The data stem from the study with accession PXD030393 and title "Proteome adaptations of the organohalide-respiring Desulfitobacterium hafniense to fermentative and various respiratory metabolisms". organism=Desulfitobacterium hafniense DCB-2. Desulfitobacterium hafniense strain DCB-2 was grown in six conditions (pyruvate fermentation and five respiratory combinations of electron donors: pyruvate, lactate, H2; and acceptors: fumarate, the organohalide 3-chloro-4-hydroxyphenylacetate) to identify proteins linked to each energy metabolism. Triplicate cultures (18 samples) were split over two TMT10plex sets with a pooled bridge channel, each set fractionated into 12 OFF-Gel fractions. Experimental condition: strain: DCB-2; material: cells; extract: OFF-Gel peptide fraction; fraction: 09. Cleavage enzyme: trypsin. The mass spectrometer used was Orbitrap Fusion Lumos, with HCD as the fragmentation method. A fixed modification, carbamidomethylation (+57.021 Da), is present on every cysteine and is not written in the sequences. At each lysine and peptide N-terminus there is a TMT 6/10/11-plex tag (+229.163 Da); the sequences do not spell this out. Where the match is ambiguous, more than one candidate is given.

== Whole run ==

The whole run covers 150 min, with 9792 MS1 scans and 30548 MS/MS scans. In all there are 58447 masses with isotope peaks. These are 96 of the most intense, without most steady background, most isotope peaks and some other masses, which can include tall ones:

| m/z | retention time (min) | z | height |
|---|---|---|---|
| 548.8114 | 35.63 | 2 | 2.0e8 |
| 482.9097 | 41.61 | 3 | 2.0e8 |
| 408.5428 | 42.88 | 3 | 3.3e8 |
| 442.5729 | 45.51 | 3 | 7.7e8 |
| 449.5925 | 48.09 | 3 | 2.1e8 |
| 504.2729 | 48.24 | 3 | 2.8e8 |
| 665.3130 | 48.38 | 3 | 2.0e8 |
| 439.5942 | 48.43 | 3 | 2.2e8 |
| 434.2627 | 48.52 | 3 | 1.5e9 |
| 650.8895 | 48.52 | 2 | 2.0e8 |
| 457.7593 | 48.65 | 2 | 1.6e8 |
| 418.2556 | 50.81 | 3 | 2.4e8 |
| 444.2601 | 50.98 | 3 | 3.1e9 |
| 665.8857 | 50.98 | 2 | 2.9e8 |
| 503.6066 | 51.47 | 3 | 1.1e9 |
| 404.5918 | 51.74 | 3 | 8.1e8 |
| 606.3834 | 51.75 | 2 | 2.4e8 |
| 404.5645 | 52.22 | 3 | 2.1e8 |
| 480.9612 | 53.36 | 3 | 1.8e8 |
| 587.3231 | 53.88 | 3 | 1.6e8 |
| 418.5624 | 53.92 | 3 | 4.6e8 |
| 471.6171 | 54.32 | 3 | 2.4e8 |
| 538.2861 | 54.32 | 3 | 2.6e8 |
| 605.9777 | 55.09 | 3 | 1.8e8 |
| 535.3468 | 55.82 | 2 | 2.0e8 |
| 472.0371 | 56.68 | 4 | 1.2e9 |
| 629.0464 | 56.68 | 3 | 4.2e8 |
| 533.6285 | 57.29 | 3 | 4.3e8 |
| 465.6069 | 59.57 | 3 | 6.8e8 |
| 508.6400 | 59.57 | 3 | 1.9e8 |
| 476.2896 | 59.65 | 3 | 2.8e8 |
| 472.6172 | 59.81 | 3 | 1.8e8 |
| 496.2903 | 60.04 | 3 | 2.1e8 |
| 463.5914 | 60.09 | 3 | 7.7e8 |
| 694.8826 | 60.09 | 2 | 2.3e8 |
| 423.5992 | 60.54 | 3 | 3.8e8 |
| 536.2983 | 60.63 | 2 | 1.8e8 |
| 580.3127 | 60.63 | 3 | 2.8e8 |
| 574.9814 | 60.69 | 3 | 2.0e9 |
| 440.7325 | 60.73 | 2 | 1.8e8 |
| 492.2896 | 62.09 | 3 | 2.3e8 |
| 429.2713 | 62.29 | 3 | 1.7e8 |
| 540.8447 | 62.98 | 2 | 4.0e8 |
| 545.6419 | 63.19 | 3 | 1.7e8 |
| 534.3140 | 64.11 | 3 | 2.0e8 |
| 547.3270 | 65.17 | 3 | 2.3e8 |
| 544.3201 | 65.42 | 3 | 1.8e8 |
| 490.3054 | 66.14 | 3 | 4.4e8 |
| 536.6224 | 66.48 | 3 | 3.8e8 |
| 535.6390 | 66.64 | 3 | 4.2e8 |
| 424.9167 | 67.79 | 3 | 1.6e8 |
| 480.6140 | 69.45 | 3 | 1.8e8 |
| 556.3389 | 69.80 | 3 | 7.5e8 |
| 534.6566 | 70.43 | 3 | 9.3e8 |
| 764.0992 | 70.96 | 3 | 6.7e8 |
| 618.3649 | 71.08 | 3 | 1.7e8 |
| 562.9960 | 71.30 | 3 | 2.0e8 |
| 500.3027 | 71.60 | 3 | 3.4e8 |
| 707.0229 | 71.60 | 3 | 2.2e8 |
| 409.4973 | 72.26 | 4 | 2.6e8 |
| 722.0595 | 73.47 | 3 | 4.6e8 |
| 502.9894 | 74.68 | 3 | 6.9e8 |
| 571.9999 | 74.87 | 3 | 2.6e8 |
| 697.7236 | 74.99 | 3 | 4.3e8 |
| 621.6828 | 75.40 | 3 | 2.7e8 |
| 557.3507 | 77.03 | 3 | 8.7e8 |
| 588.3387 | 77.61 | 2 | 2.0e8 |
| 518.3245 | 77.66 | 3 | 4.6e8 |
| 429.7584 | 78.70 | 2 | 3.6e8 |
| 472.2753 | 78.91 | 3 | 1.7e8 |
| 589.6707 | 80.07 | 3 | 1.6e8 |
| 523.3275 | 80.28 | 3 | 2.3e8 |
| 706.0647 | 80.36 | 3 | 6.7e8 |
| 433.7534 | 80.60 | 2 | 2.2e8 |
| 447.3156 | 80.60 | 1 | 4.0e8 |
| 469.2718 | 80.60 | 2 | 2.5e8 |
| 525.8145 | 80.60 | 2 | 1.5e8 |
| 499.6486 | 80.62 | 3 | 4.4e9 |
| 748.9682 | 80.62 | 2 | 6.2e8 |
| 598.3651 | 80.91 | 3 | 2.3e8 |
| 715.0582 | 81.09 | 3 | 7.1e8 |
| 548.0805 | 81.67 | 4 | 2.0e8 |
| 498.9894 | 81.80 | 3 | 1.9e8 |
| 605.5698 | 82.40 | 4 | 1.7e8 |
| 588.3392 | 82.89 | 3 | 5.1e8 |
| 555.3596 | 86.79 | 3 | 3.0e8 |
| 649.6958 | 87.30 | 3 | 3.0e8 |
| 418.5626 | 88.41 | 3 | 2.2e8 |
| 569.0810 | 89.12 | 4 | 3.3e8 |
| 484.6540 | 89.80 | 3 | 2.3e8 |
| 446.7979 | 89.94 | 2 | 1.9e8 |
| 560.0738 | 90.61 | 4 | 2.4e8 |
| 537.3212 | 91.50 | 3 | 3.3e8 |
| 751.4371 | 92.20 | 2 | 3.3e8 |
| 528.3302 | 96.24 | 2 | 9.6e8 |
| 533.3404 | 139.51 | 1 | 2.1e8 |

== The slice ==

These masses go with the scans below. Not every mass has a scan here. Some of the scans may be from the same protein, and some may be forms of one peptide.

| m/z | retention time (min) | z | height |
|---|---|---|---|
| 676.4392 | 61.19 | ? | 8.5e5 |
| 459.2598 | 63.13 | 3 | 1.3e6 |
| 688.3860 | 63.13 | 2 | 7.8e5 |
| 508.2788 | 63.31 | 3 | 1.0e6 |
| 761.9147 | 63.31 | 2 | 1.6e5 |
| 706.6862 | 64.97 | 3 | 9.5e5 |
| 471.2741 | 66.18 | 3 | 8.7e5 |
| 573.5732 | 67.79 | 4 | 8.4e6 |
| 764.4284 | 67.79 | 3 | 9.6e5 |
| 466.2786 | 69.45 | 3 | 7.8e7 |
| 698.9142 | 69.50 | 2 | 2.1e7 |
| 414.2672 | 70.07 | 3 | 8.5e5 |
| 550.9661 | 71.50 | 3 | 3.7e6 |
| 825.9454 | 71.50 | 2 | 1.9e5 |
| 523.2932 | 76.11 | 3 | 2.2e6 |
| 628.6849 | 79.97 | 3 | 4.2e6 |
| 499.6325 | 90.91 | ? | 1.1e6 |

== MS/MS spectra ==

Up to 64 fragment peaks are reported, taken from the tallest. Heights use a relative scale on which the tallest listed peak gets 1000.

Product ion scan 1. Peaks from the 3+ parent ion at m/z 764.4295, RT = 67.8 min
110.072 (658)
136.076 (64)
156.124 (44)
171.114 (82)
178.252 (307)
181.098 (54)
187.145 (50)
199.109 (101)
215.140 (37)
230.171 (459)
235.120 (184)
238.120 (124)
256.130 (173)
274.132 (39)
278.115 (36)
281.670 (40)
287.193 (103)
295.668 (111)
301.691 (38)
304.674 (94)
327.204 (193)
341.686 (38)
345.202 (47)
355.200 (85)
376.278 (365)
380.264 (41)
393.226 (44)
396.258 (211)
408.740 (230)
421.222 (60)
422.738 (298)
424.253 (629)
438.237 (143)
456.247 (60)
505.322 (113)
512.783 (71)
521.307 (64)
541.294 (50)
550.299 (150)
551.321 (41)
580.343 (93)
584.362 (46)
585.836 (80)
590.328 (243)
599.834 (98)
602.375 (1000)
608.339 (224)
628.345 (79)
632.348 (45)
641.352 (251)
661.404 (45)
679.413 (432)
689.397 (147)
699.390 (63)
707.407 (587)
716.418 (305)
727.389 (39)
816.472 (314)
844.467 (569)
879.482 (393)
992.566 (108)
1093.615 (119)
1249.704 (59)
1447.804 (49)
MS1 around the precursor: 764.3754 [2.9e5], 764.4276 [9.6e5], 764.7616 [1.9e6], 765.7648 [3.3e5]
Assignments: Imm-H = 110.072, Imm-Y = 136.076, PT-CO internal = 171.114, PT-H2O internal = 181.098, TI-CO internal = 187.145, PT internal = 199.109, TI internal = 215.140, cleaved tag = 230.171, HP internal = 235.120, PTG-H2O internal = 238.120, PTG internal = 256.130, YN internal = 278.115, b1 = 287.193, b4-H2O^2 = 295.668, y3^2 = 301.691, b4^2 = 304.674, b5-H2O^2 = 345.202, PTGV internal = 355.200, y1 = 376.278, a2 = 396.258, HPSV internal = 421.222, b6^2 = 422.738, b2 = 424.253, PTGVT internal = 456.247, y2 = 505.322, b8-H2O^2 = 512.783, b3 = 521.307, b9-H2O^2 = 541.294, b9^2 = 550.299, a4 = 580.343, y3-H2O = 584.362, b4-H2O = 590.328, b10^2 = 599.834, y3 = 602.375, b4 = 608.339, b11-H2O^2 = 641.352, a5 = 679.413, b5-H2O = 689.397, y4-NH3 = 699.390, b5 = 707.407, y4 = 716.418, a6 = 816.472, b6 = 844.467, y5 = 879.482, y6 = 992.566, y7 = 1093.615, y9 = 1249.704, y11 = 1447.804
Best match: GHPSVHPTGVTIYNPEK
Estimated confidence: confident

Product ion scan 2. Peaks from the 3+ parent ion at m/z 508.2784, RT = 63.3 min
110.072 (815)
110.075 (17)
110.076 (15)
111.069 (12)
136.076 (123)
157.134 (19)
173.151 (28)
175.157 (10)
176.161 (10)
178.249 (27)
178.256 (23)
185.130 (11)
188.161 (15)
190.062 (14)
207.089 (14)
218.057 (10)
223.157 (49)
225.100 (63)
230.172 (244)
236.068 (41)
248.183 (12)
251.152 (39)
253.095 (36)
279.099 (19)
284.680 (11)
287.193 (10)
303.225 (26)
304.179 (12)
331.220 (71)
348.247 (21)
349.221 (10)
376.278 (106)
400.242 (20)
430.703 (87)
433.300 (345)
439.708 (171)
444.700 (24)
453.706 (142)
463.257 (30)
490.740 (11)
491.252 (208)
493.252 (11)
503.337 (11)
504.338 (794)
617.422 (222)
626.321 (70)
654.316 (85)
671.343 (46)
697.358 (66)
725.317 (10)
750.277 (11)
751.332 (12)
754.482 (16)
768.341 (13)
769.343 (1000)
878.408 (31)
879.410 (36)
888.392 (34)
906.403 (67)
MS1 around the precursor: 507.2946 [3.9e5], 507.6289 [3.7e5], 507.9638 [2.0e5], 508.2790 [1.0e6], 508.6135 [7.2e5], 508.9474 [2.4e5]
Assignments: Imm-H = 110.072, Imm-Y = 136.076, LA-CO internal = 157.134, LA internal = 185.130, HL-CO internal = 223.157, DH-CO internal = 225.100, cleaved tag = 230.172, HL internal = 251.152, DH internal = 253.095, YD internal = 279.099, a1 = 303.225, b1 = 331.220, y1 = 376.278, y2 = 433.300, b5-H2O^2 = 444.700, b5^2 = 453.706, a2 = 463.257, b2 = 491.252, y3 = 504.338, y4 = 617.422, a3 = 626.321, b3 = 654.316, b4-H2O = 751.332, y5 = 754.482, b4 = 769.343, a5 = 878.408, b5-H2O = 888.392, b5 = 906.403
Best match: TCYDHLAGK
Estimated confidence: confident

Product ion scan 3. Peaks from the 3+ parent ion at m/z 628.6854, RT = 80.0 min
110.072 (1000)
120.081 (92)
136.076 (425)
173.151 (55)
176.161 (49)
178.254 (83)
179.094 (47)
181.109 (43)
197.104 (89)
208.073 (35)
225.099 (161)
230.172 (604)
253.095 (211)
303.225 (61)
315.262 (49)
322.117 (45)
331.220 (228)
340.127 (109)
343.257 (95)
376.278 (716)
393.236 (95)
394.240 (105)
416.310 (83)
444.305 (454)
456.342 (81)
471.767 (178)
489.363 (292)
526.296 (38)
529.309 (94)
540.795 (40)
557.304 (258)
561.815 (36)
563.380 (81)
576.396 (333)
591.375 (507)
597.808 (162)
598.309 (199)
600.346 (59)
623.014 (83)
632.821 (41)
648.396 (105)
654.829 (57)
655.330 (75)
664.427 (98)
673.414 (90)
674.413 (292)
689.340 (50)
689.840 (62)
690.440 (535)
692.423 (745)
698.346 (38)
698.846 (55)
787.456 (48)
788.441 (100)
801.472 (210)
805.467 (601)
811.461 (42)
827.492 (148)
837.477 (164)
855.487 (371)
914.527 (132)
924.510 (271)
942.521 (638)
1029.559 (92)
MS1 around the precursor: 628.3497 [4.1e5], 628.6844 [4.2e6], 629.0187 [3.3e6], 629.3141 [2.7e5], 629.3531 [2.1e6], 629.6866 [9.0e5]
Assignments: Imm-H = 110.072, Imm-F = 120.081, Imm-Y = 136.076, SH-CO internal = 197.104, SH internal = 225.099, cleaved tag = 230.172, HD internal = 253.095, a1 = 303.225, SHD-H2O internal = 322.117, b1 = 331.220, SHD internal = 340.127, y1 = 376.278, a2 = 416.310, b2 = 444.305, y6^2 = 471.767, y2 = 489.363, a3 = 563.380, y3 = 576.396, b3 = 591.375, b8^2 = 597.808, b8^2 iso1 = 598.309, precursor-NH3^3 = 623.014, b9^2 = 654.829, b9^2 iso1 = 655.330, a4 = 664.427, y4-NH3 = 673.414, b4-H2O = 674.413, b10-H2O^2 = 689.340, b10-H2O^2 iso1 = 689.840, y4 = 690.440, b4 = 692.423, b10^2 = 698.346, b10^2 iso1 = 698.846, y5-H2O = 787.456, y5-NH3 = 788.441, y5 = 805.467, a5 = 827.492, b5-H2O = 837.477, b5 = 855.487, a6 = 914.527, b6-H2O = 924.510, b6 = 942.521, y7 = 1029.559
Best match: TIFTYSHDNSIK
Estimated confidence: confident

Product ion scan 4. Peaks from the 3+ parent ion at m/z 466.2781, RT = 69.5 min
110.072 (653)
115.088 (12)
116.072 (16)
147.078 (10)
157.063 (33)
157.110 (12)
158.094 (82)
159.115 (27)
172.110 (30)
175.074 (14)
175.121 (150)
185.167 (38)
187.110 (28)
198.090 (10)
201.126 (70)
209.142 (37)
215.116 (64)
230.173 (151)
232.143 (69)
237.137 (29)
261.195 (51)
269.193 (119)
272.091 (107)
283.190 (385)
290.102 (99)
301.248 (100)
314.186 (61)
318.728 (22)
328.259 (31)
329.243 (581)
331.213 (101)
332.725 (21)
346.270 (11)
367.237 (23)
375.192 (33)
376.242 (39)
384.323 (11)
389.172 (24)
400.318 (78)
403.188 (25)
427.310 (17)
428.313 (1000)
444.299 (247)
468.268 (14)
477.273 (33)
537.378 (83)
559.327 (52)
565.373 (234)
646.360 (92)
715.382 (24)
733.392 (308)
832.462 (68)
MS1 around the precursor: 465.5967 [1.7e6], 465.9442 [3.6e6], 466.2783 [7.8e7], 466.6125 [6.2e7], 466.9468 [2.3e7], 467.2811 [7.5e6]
Assignments: Imm-H = 110.072, SS-CO internal = 147.078, SS-H2O internal = 157.063, y1-H2O = 157.110, y1-NH3 = 158.094, VS-CO internal = 159.115, SS internal = 175.074, y1 = 175.121, VS internal = 187.110, VH-CO internal = 209.142, y2-NH3 = 215.116, cleaved tag = 230.173, y2 = 232.143, VH internal = 237.137, SSD-H2O internal = 272.091, b3^2 = 283.190, SSD internal = 290.102, a1 = 301.248, y3-NH3 = 314.186, b1 = 329.243, y3 = 331.213, b4^2 = 332.725, b5-H2O^2 = 367.237, b5^2 = 376.242, VSSD internal = 389.172, a2 = 400.318, SSDI internal = 403.188, b2 = 428.313, y4 = 444.299, b7-H2O^2 = 468.268, b7^2 = 477.273, a3 = 537.378, y5 = 559.327, b3 = 565.373, y6 = 646.360, y7-H2O = 715.382, y7 = 733.392, y8 = 832.462
Best match: VVHVSSDIVGR
Estimated confidence: confident

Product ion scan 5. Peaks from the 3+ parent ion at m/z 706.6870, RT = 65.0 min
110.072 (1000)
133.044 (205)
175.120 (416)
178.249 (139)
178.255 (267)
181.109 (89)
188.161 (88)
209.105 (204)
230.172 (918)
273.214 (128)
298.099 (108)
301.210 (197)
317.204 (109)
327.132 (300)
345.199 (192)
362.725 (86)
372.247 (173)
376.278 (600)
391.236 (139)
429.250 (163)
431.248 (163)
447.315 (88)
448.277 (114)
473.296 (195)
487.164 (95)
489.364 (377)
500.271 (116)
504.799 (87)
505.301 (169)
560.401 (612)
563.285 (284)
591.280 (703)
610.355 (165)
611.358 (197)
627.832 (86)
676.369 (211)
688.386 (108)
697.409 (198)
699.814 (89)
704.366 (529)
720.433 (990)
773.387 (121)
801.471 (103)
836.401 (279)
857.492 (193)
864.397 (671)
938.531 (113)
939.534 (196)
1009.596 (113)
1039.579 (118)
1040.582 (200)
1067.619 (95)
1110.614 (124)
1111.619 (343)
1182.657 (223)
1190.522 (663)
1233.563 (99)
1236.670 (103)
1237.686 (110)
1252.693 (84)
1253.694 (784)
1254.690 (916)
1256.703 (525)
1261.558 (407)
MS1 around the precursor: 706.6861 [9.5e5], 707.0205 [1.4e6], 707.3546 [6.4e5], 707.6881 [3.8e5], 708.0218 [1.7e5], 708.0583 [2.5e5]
Assignments: Imm-H = 110.072, Imm-C(cam) = 133.044, AH-CO internal = 181.109, AH internal = 209.105, cleaved tag = 230.172, HC internal = 298.099, b1 = 317.204, PGGD internal = 327.132, y1 = 376.278, y5^2 = 429.250, b2 = 431.248, y2 = 489.364, y3 = 560.401, a3 = 563.285, b3 = 591.280, y10^2 = 627.832, a4 = 676.369, b11^2 = 699.814, b4 = 704.366, y4 = 720.433, a5 = 836.401, y5 = 857.492, b5 = 864.397, b9 = 1190.522, a10 = 1233.563, b10 = 1261.558
Best match: SNCICPGGDAHCALK
Estimated confidence: confident

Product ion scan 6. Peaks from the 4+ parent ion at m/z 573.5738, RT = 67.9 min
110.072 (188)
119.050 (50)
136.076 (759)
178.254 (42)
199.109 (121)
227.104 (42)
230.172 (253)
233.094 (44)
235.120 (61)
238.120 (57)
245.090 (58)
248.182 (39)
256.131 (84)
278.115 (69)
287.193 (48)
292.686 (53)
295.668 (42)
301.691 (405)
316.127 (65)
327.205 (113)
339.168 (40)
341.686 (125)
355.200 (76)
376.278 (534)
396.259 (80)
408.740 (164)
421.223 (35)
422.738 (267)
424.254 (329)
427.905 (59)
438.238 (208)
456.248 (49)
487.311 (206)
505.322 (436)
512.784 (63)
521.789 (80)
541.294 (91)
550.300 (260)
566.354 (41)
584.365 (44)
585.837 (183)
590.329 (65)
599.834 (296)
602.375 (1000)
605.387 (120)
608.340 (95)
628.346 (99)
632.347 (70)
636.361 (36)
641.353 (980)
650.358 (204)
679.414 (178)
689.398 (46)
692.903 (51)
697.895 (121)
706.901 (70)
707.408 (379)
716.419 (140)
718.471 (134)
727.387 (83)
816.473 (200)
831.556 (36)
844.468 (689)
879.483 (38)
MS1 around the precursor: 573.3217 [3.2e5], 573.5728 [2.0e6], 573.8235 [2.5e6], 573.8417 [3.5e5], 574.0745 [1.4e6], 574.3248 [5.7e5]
The same neutral mass as scan 1, in a different charge state and at about the same time. The peaks in common include that scan's b9^2, b10^2, y1, y2, y3, y3^2, y4 and y5.
Assignments: Imm-H = 110.072, Imm-Y = 136.076, PT internal = 199.109, PE internal = 227.104, cleaved tag = 230.172, HP internal = 235.120, PTG-H2O internal = 238.120, PTG internal = 256.131, YN internal = 278.115, b1 = 287.193, y3-H2O^2 = 292.686, b4-H2O^2 = 295.668, y3^2 = 301.691, PTGV internal = 355.200, y1 = 376.278, a2 = 396.259, HPSV internal = 421.223, b6^2 = 422.738, b2 = 424.254, PTGVT internal = 456.248, y2-H2O = 487.311, y2 = 505.322, b8-H2O^2 = 512.784, b8^2 = 521.789, b9-H2O^2 = 541.294, b9^2 = 550.300, y3-H2O = 584.365, b4-H2O = 590.329, b10^2 = 599.834, y3 = 602.375, b4 = 608.340, b11-H2O^2 = 641.353, b11^2 = 650.358, a5 = 679.414, b5-H2O = 689.398, b12-H2O^2 = 697.895, b12^2 = 706.901, b5 = 707.408, y4 = 716.419, a6 = 816.473, b6 = 844.468, y5 = 879.483
Best match: GHPSVHPTGVTIYNPEK
Estimated confidence: confident

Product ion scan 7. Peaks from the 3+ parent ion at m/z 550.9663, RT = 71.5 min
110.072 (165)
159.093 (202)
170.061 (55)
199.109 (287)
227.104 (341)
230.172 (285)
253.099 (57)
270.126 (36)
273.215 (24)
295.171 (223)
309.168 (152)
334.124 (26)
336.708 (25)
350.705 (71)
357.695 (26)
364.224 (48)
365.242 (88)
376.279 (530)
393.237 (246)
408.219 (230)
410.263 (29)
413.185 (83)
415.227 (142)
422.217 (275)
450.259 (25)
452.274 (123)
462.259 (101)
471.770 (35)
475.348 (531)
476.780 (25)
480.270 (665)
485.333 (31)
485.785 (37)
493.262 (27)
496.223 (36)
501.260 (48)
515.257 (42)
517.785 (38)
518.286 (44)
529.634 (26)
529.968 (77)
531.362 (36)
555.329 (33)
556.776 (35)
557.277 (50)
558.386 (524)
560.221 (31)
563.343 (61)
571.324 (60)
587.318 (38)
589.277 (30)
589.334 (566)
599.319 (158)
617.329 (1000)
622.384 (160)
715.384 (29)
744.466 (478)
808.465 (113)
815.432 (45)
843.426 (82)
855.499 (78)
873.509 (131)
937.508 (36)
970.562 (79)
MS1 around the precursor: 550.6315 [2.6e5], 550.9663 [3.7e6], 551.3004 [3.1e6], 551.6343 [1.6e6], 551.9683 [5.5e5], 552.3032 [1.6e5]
Assignments: Imm-H = 110.072, Imm-W = 159.093, PE-CO internal = 199.109, PE internal = 227.104, cleaved tag = 230.172, b3^2 = 309.168, WM(ox) internal = 334.124, b4^2 = 357.695, a1 = 365.242, y1 = 376.279, b1 = 393.237, PEW internal = 413.185, b5^2 = 422.217, a2 = 452.274, b2-H2O = 462.259, y2 = 475.348, b2 = 480.270, y6-CH4SO^2 = 485.785, b6^2 = 515.257, y6^2 = 517.785, y6^2 iso1 = 518.286, precursor-CH4SO^3 = 529.634, y3-CH4SO = 558.386, PEWM(ox) internal = 560.221, a3 = 589.334, b3-H2O = 599.319, b3 = 617.329, y3 = 622.384, y4-CH4SO = 744.466, y4 = 808.465, a5 = 815.432, b5 = 843.426, y5-CH4SO = 873.509, y5 = 937.508, y6-CH4SO = 970.562
Best match: YSHPEWM(ox)VK
Estimated confidence: confident

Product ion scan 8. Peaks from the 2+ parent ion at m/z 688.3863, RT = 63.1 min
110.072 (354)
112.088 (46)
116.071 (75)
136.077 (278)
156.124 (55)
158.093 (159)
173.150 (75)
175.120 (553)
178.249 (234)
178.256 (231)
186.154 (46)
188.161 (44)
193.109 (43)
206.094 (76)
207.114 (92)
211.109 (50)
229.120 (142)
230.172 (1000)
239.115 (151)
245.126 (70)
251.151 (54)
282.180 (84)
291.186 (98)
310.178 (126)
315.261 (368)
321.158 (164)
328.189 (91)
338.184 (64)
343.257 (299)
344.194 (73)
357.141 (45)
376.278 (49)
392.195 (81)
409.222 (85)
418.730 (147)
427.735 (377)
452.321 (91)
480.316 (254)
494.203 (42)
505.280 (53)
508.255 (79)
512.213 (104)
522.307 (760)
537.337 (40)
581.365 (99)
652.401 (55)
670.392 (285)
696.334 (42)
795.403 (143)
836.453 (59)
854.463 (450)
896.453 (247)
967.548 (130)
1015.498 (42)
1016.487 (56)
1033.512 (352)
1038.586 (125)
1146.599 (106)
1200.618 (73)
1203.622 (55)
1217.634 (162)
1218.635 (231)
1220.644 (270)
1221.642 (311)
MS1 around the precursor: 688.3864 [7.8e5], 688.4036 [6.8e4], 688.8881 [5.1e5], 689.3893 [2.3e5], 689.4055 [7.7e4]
Assignments: Imm-H = 110.072, Imm-R-NH3 = 112.088, Imm-Y = 136.077, y1-NH3 = 158.093, y1 = 175.120, DL internal = 229.120, cleaved tag = 230.172, HT internal = 239.115, a1 = 315.261, y2-NH3 = 321.158, y2 = 338.184, b1 = 343.257, y3-NH3 = 392.195, y3 = 409.222, b6-H2O^2 = 418.730, b6^2 = 427.735, a2 = 452.321, b2 = 480.316, y4-NH3 = 505.280, y9-H2O^2 = 508.255, y4 = 522.307, b3 = 581.365, b4 = 652.401, y7 = 795.403, b6-H2O = 836.453, b6 = 854.463, y8 = 896.453, b7 = 967.548, y9-H2O = 1015.498, y9-NH3 = 1016.487, y9 = 1033.512, b8 = 1038.586
Best match: LHTASDLAYR
Estimated confidence: confident

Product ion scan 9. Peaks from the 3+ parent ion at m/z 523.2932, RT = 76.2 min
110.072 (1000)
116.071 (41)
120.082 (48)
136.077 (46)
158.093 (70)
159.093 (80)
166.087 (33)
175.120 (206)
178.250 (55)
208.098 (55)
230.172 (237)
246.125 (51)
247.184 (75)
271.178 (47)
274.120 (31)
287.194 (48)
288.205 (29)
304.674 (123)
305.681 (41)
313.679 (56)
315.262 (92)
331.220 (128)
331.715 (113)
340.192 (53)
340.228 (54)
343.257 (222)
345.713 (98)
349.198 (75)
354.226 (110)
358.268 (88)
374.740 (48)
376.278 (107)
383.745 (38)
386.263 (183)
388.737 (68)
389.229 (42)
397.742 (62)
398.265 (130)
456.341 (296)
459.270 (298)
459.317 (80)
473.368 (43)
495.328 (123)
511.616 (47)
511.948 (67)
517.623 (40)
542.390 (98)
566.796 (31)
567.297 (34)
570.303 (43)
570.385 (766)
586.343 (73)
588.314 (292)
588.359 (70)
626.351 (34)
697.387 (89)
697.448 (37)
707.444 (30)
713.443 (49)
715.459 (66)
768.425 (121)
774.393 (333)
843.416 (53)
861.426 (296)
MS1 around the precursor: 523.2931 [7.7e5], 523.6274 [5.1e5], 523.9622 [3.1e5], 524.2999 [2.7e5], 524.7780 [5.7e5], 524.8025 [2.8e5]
Assignments: Imm-H = 110.072, y1-NH3 = 158.093, Imm-W = 159.093, y1 = 175.120, cleaved tag = 230.172, SW-CO internal = 246.125, y2-NH3 = 271.178, SW internal = 274.120, y2 = 288.205, a1 = 315.262, b1 = 343.257, b4-NH3^2 = 345.713, b4^2 = 354.226, b5-H2O^2 = 388.737, b5-NH3^2 = 389.229, b5^2 = 397.742, b2 = 456.341, y4 = 459.270, a3 = 542.390, y5-H2O = 570.303, b3 = 570.385, y5 = 588.314, b4 = 707.444, y6 = 774.393, y7-H2O = 843.416, y7 = 861.426
Best match: LINHSWEGNLR
Estimated confidence: confident

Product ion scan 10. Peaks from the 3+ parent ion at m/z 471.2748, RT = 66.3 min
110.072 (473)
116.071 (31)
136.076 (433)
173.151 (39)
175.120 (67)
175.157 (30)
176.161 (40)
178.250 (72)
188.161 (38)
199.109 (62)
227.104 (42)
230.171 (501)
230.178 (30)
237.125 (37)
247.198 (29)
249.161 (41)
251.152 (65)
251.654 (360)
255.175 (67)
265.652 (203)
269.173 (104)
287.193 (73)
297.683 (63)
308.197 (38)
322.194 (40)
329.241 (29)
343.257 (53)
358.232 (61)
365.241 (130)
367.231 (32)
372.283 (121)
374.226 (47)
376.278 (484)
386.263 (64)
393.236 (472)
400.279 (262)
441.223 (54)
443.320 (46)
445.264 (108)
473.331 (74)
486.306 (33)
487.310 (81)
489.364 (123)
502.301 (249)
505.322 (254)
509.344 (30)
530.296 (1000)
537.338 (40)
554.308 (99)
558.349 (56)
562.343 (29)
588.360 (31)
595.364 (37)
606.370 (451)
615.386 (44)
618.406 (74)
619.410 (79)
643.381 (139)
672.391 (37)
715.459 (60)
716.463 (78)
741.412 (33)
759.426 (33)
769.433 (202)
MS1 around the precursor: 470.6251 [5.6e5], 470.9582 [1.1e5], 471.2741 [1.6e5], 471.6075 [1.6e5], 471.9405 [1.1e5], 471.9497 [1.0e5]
Assignments: Imm-H = 110.072, Imm-Y = 136.076, cleaved tag = 230.171, HL internal = 251.152, b2^2 = 265.652, b3^2 = 322.194, a1 = 365.241, y1 = 376.278, b1 = 393.236, y2-H2O = 487.310, a2 = 502.301, y2 = 505.322, b2 = 530.296, y3-H2O = 588.360, y3 = 606.370, a3 = 615.386, b3 = 643.381, y4 = 769.433
Best match: YHLYTEK
Estimated confidence: confident

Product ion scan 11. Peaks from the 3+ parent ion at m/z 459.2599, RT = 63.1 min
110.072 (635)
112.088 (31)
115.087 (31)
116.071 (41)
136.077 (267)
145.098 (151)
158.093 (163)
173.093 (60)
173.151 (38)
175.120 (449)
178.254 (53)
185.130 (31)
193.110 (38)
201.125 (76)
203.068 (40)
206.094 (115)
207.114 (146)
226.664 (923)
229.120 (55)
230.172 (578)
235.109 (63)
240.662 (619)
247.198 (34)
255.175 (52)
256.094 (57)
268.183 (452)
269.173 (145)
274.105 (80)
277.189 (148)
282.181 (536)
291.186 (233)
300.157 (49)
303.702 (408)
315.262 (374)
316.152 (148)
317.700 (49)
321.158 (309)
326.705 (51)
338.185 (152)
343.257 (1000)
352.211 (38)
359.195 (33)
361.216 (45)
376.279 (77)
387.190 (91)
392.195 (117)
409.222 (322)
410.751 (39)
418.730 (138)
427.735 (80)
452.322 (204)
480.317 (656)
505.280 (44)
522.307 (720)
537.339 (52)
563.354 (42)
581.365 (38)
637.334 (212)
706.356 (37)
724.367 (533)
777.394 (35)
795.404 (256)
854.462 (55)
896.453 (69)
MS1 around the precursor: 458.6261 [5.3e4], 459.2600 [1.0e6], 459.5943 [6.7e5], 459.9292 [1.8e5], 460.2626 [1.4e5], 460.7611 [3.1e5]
Same neutral mass as scan 8, at another charge and at about the same time. The peaks in common include scan 8's b6, b6^2, y1, y2, y3, y4, y7 and y8.
Assignments: Imm-H = 110.072, Imm-R-NH3 = 112.088, Imm-Y = 136.077, TA-CO internal = 145.098, y1-NH3 = 158.093, TA internal = 173.093, y1 = 175.120, LA internal = 185.130, DL-CO internal = 201.125, SD internal = 203.068, AY-CO internal = 207.114, DL internal = 229.120, cleaved tag = 230.172, AY internal = 235.109, b2^2 = 240.662, ASD-H2O internal = 256.094, ASD internal = 274.105, b3-H2O^2 = 282.181, b3^2 = 291.186, DLA internal = 300.157, a1 = 315.262, SDL internal = 316.152, b4-H2O^2 = 317.700, y2-NH3 = 321.158, b4^2 = 326.705, y2 = 338.185, b1 = 343.257, b5-H2O^2 = 361.216, ASDL internal = 387.190, y3-NH3 = 392.195, y3 = 409.222, b6-H2O^2 = 418.730, b6^2 = 427.735, a2 = 452.322, b2 = 480.317, y4-NH3 = 505.280, y4 = 522.307, b3-H2O = 563.354, b3 = 581.365, y5 = 637.334, y6-H2O = 706.356, y6 = 724.367, y7-H2O = 777.394, y7 = 795.404, b6 = 854.462, y8 = 896.453
Best match: LHTASDLAYR
Estimated confidence: confident

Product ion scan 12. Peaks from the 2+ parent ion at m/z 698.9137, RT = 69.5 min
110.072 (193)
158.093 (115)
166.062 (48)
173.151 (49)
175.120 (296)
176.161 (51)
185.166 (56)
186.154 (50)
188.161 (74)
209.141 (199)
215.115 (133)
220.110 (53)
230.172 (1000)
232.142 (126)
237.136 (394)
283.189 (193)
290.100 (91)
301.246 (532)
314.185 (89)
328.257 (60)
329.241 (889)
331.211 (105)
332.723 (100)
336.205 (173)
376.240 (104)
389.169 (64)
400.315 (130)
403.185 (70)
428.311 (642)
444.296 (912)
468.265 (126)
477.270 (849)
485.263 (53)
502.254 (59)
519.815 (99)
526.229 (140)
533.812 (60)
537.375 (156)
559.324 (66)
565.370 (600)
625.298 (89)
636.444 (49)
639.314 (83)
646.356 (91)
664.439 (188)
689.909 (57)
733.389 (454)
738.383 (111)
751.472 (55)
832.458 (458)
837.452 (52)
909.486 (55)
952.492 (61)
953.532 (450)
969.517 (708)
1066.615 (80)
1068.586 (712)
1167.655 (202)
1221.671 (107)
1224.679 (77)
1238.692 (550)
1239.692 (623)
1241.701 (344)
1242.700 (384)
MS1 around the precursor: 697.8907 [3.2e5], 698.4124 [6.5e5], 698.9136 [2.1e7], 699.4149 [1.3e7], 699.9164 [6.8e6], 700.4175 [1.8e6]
Same neutral mass as scan 4, at another charge and at about the same time. Shared peaks include scan 4's y1, y2, y3, y4, y5, y6, y7 and y8.
Assignments: Imm-H = 110.072, y1-NH3 = 158.093, y1 = 175.120, VH-CO internal = 209.141, y2-NH3 = 215.115, cleaved tag = 230.172, y2 = 232.142, VH internal = 237.136, SSD internal = 290.100, a1 = 301.246, y3-NH3 = 314.185, b1 = 329.241, y3 = 331.211, VHV internal = 336.205, b5^2 = 376.240, VSSD internal = 389.169, a2 = 400.315, SSDI internal = 403.185, b2 = 428.311, y4 = 444.296, b7-H2O^2 = 468.265, b7^2 = 477.270, y9^2 = 485.263, b8^2 = 533.812, a3 = 537.375, y5 = 559.324, b3 = 565.370, a4 = 636.444, y6 = 646.356, b4 = 664.439, precursor-H2O^2 = 689.909, y7 = 733.389, b5 = 751.472, y8 = 832.458, y9-NH3 = 952.492, b7 = 953.532, y9 = 969.517, b8 = 1066.615, y10 = 1068.586
Best match: VVHVSSDIVGR
Estimated confidence: confident

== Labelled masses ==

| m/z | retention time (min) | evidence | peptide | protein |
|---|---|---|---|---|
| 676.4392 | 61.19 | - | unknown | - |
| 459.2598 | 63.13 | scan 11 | LHTASDLAYR | Putative transcriptional regulator, ArsR family (B8FPD9) |
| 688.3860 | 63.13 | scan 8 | LHTASDLAYR | Putative transcriptional regulator, ArsR family (B8FPD9) |
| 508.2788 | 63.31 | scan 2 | TCYDHLAGK | Putative transcriptional regulator, ArsR family (B8FPD9) |
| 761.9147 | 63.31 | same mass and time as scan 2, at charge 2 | TCYDHLAGK | Putative transcriptional regulator, ArsR family (B8FPD9) |
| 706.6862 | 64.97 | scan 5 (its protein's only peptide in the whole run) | SNCICPGGDAHCALK | UBA/THIF-type NAD/FAD binding protein (B8G2A6) (rests on one peptide) |
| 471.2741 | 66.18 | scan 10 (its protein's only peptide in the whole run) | YHLYTEK | Integrase family protein (B8FWB3) (rests on one peptide) |
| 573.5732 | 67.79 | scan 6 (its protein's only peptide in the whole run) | GHPSVHPTGVTIYNPEK | Thioredoxin (B8FWY4) (rests on one peptide) |
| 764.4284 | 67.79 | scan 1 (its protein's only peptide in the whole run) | GHPSVHPTGVTIYNPEK | Thioredoxin (B8FWY4) (rests on one peptide) |
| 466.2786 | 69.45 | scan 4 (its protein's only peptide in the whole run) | VVHVSSDIVGR | Acriflavin resistance protein (B8FWM3) (rests on one peptide) |
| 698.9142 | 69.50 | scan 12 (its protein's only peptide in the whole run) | VVHVSSDIVGR | Acriflavin resistance protein (B8FWM3) (rests on one peptide) |
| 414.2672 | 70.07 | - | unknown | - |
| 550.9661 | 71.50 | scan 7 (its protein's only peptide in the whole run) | YSHPEWM(ox)VK | 16S rRNA (cytosine(967)-C(5))-methyltransferase (B8FS79) (rests on one peptide) |
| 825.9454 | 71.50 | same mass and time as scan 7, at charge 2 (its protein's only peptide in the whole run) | YSHPEWM(ox)VK | 16S rRNA (cytosine(967)-C(5))-methyltransferase (B8FS79) (rests on one peptide) |
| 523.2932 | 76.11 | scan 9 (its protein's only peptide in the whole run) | LINHSWEGNLR | Sigma54 specific transcriptional regulator, Fis family (B8G0V4) (rests on one peptide) |
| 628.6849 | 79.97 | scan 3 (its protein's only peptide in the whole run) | TIFTYSHDNSIK | Phosphonate ABC transporter, periplasmic phosphonate-binding protein (B8G174) (rests on one peptide) |
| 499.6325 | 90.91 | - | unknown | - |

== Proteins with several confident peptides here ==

- Scans 2, 8 and 11: 2 peptides of Putative transcriptional regulator, ArsR family (Dhaf_1616, B8FPD9). These scans cover residues 36-45 and 117-125 of its 233 residues.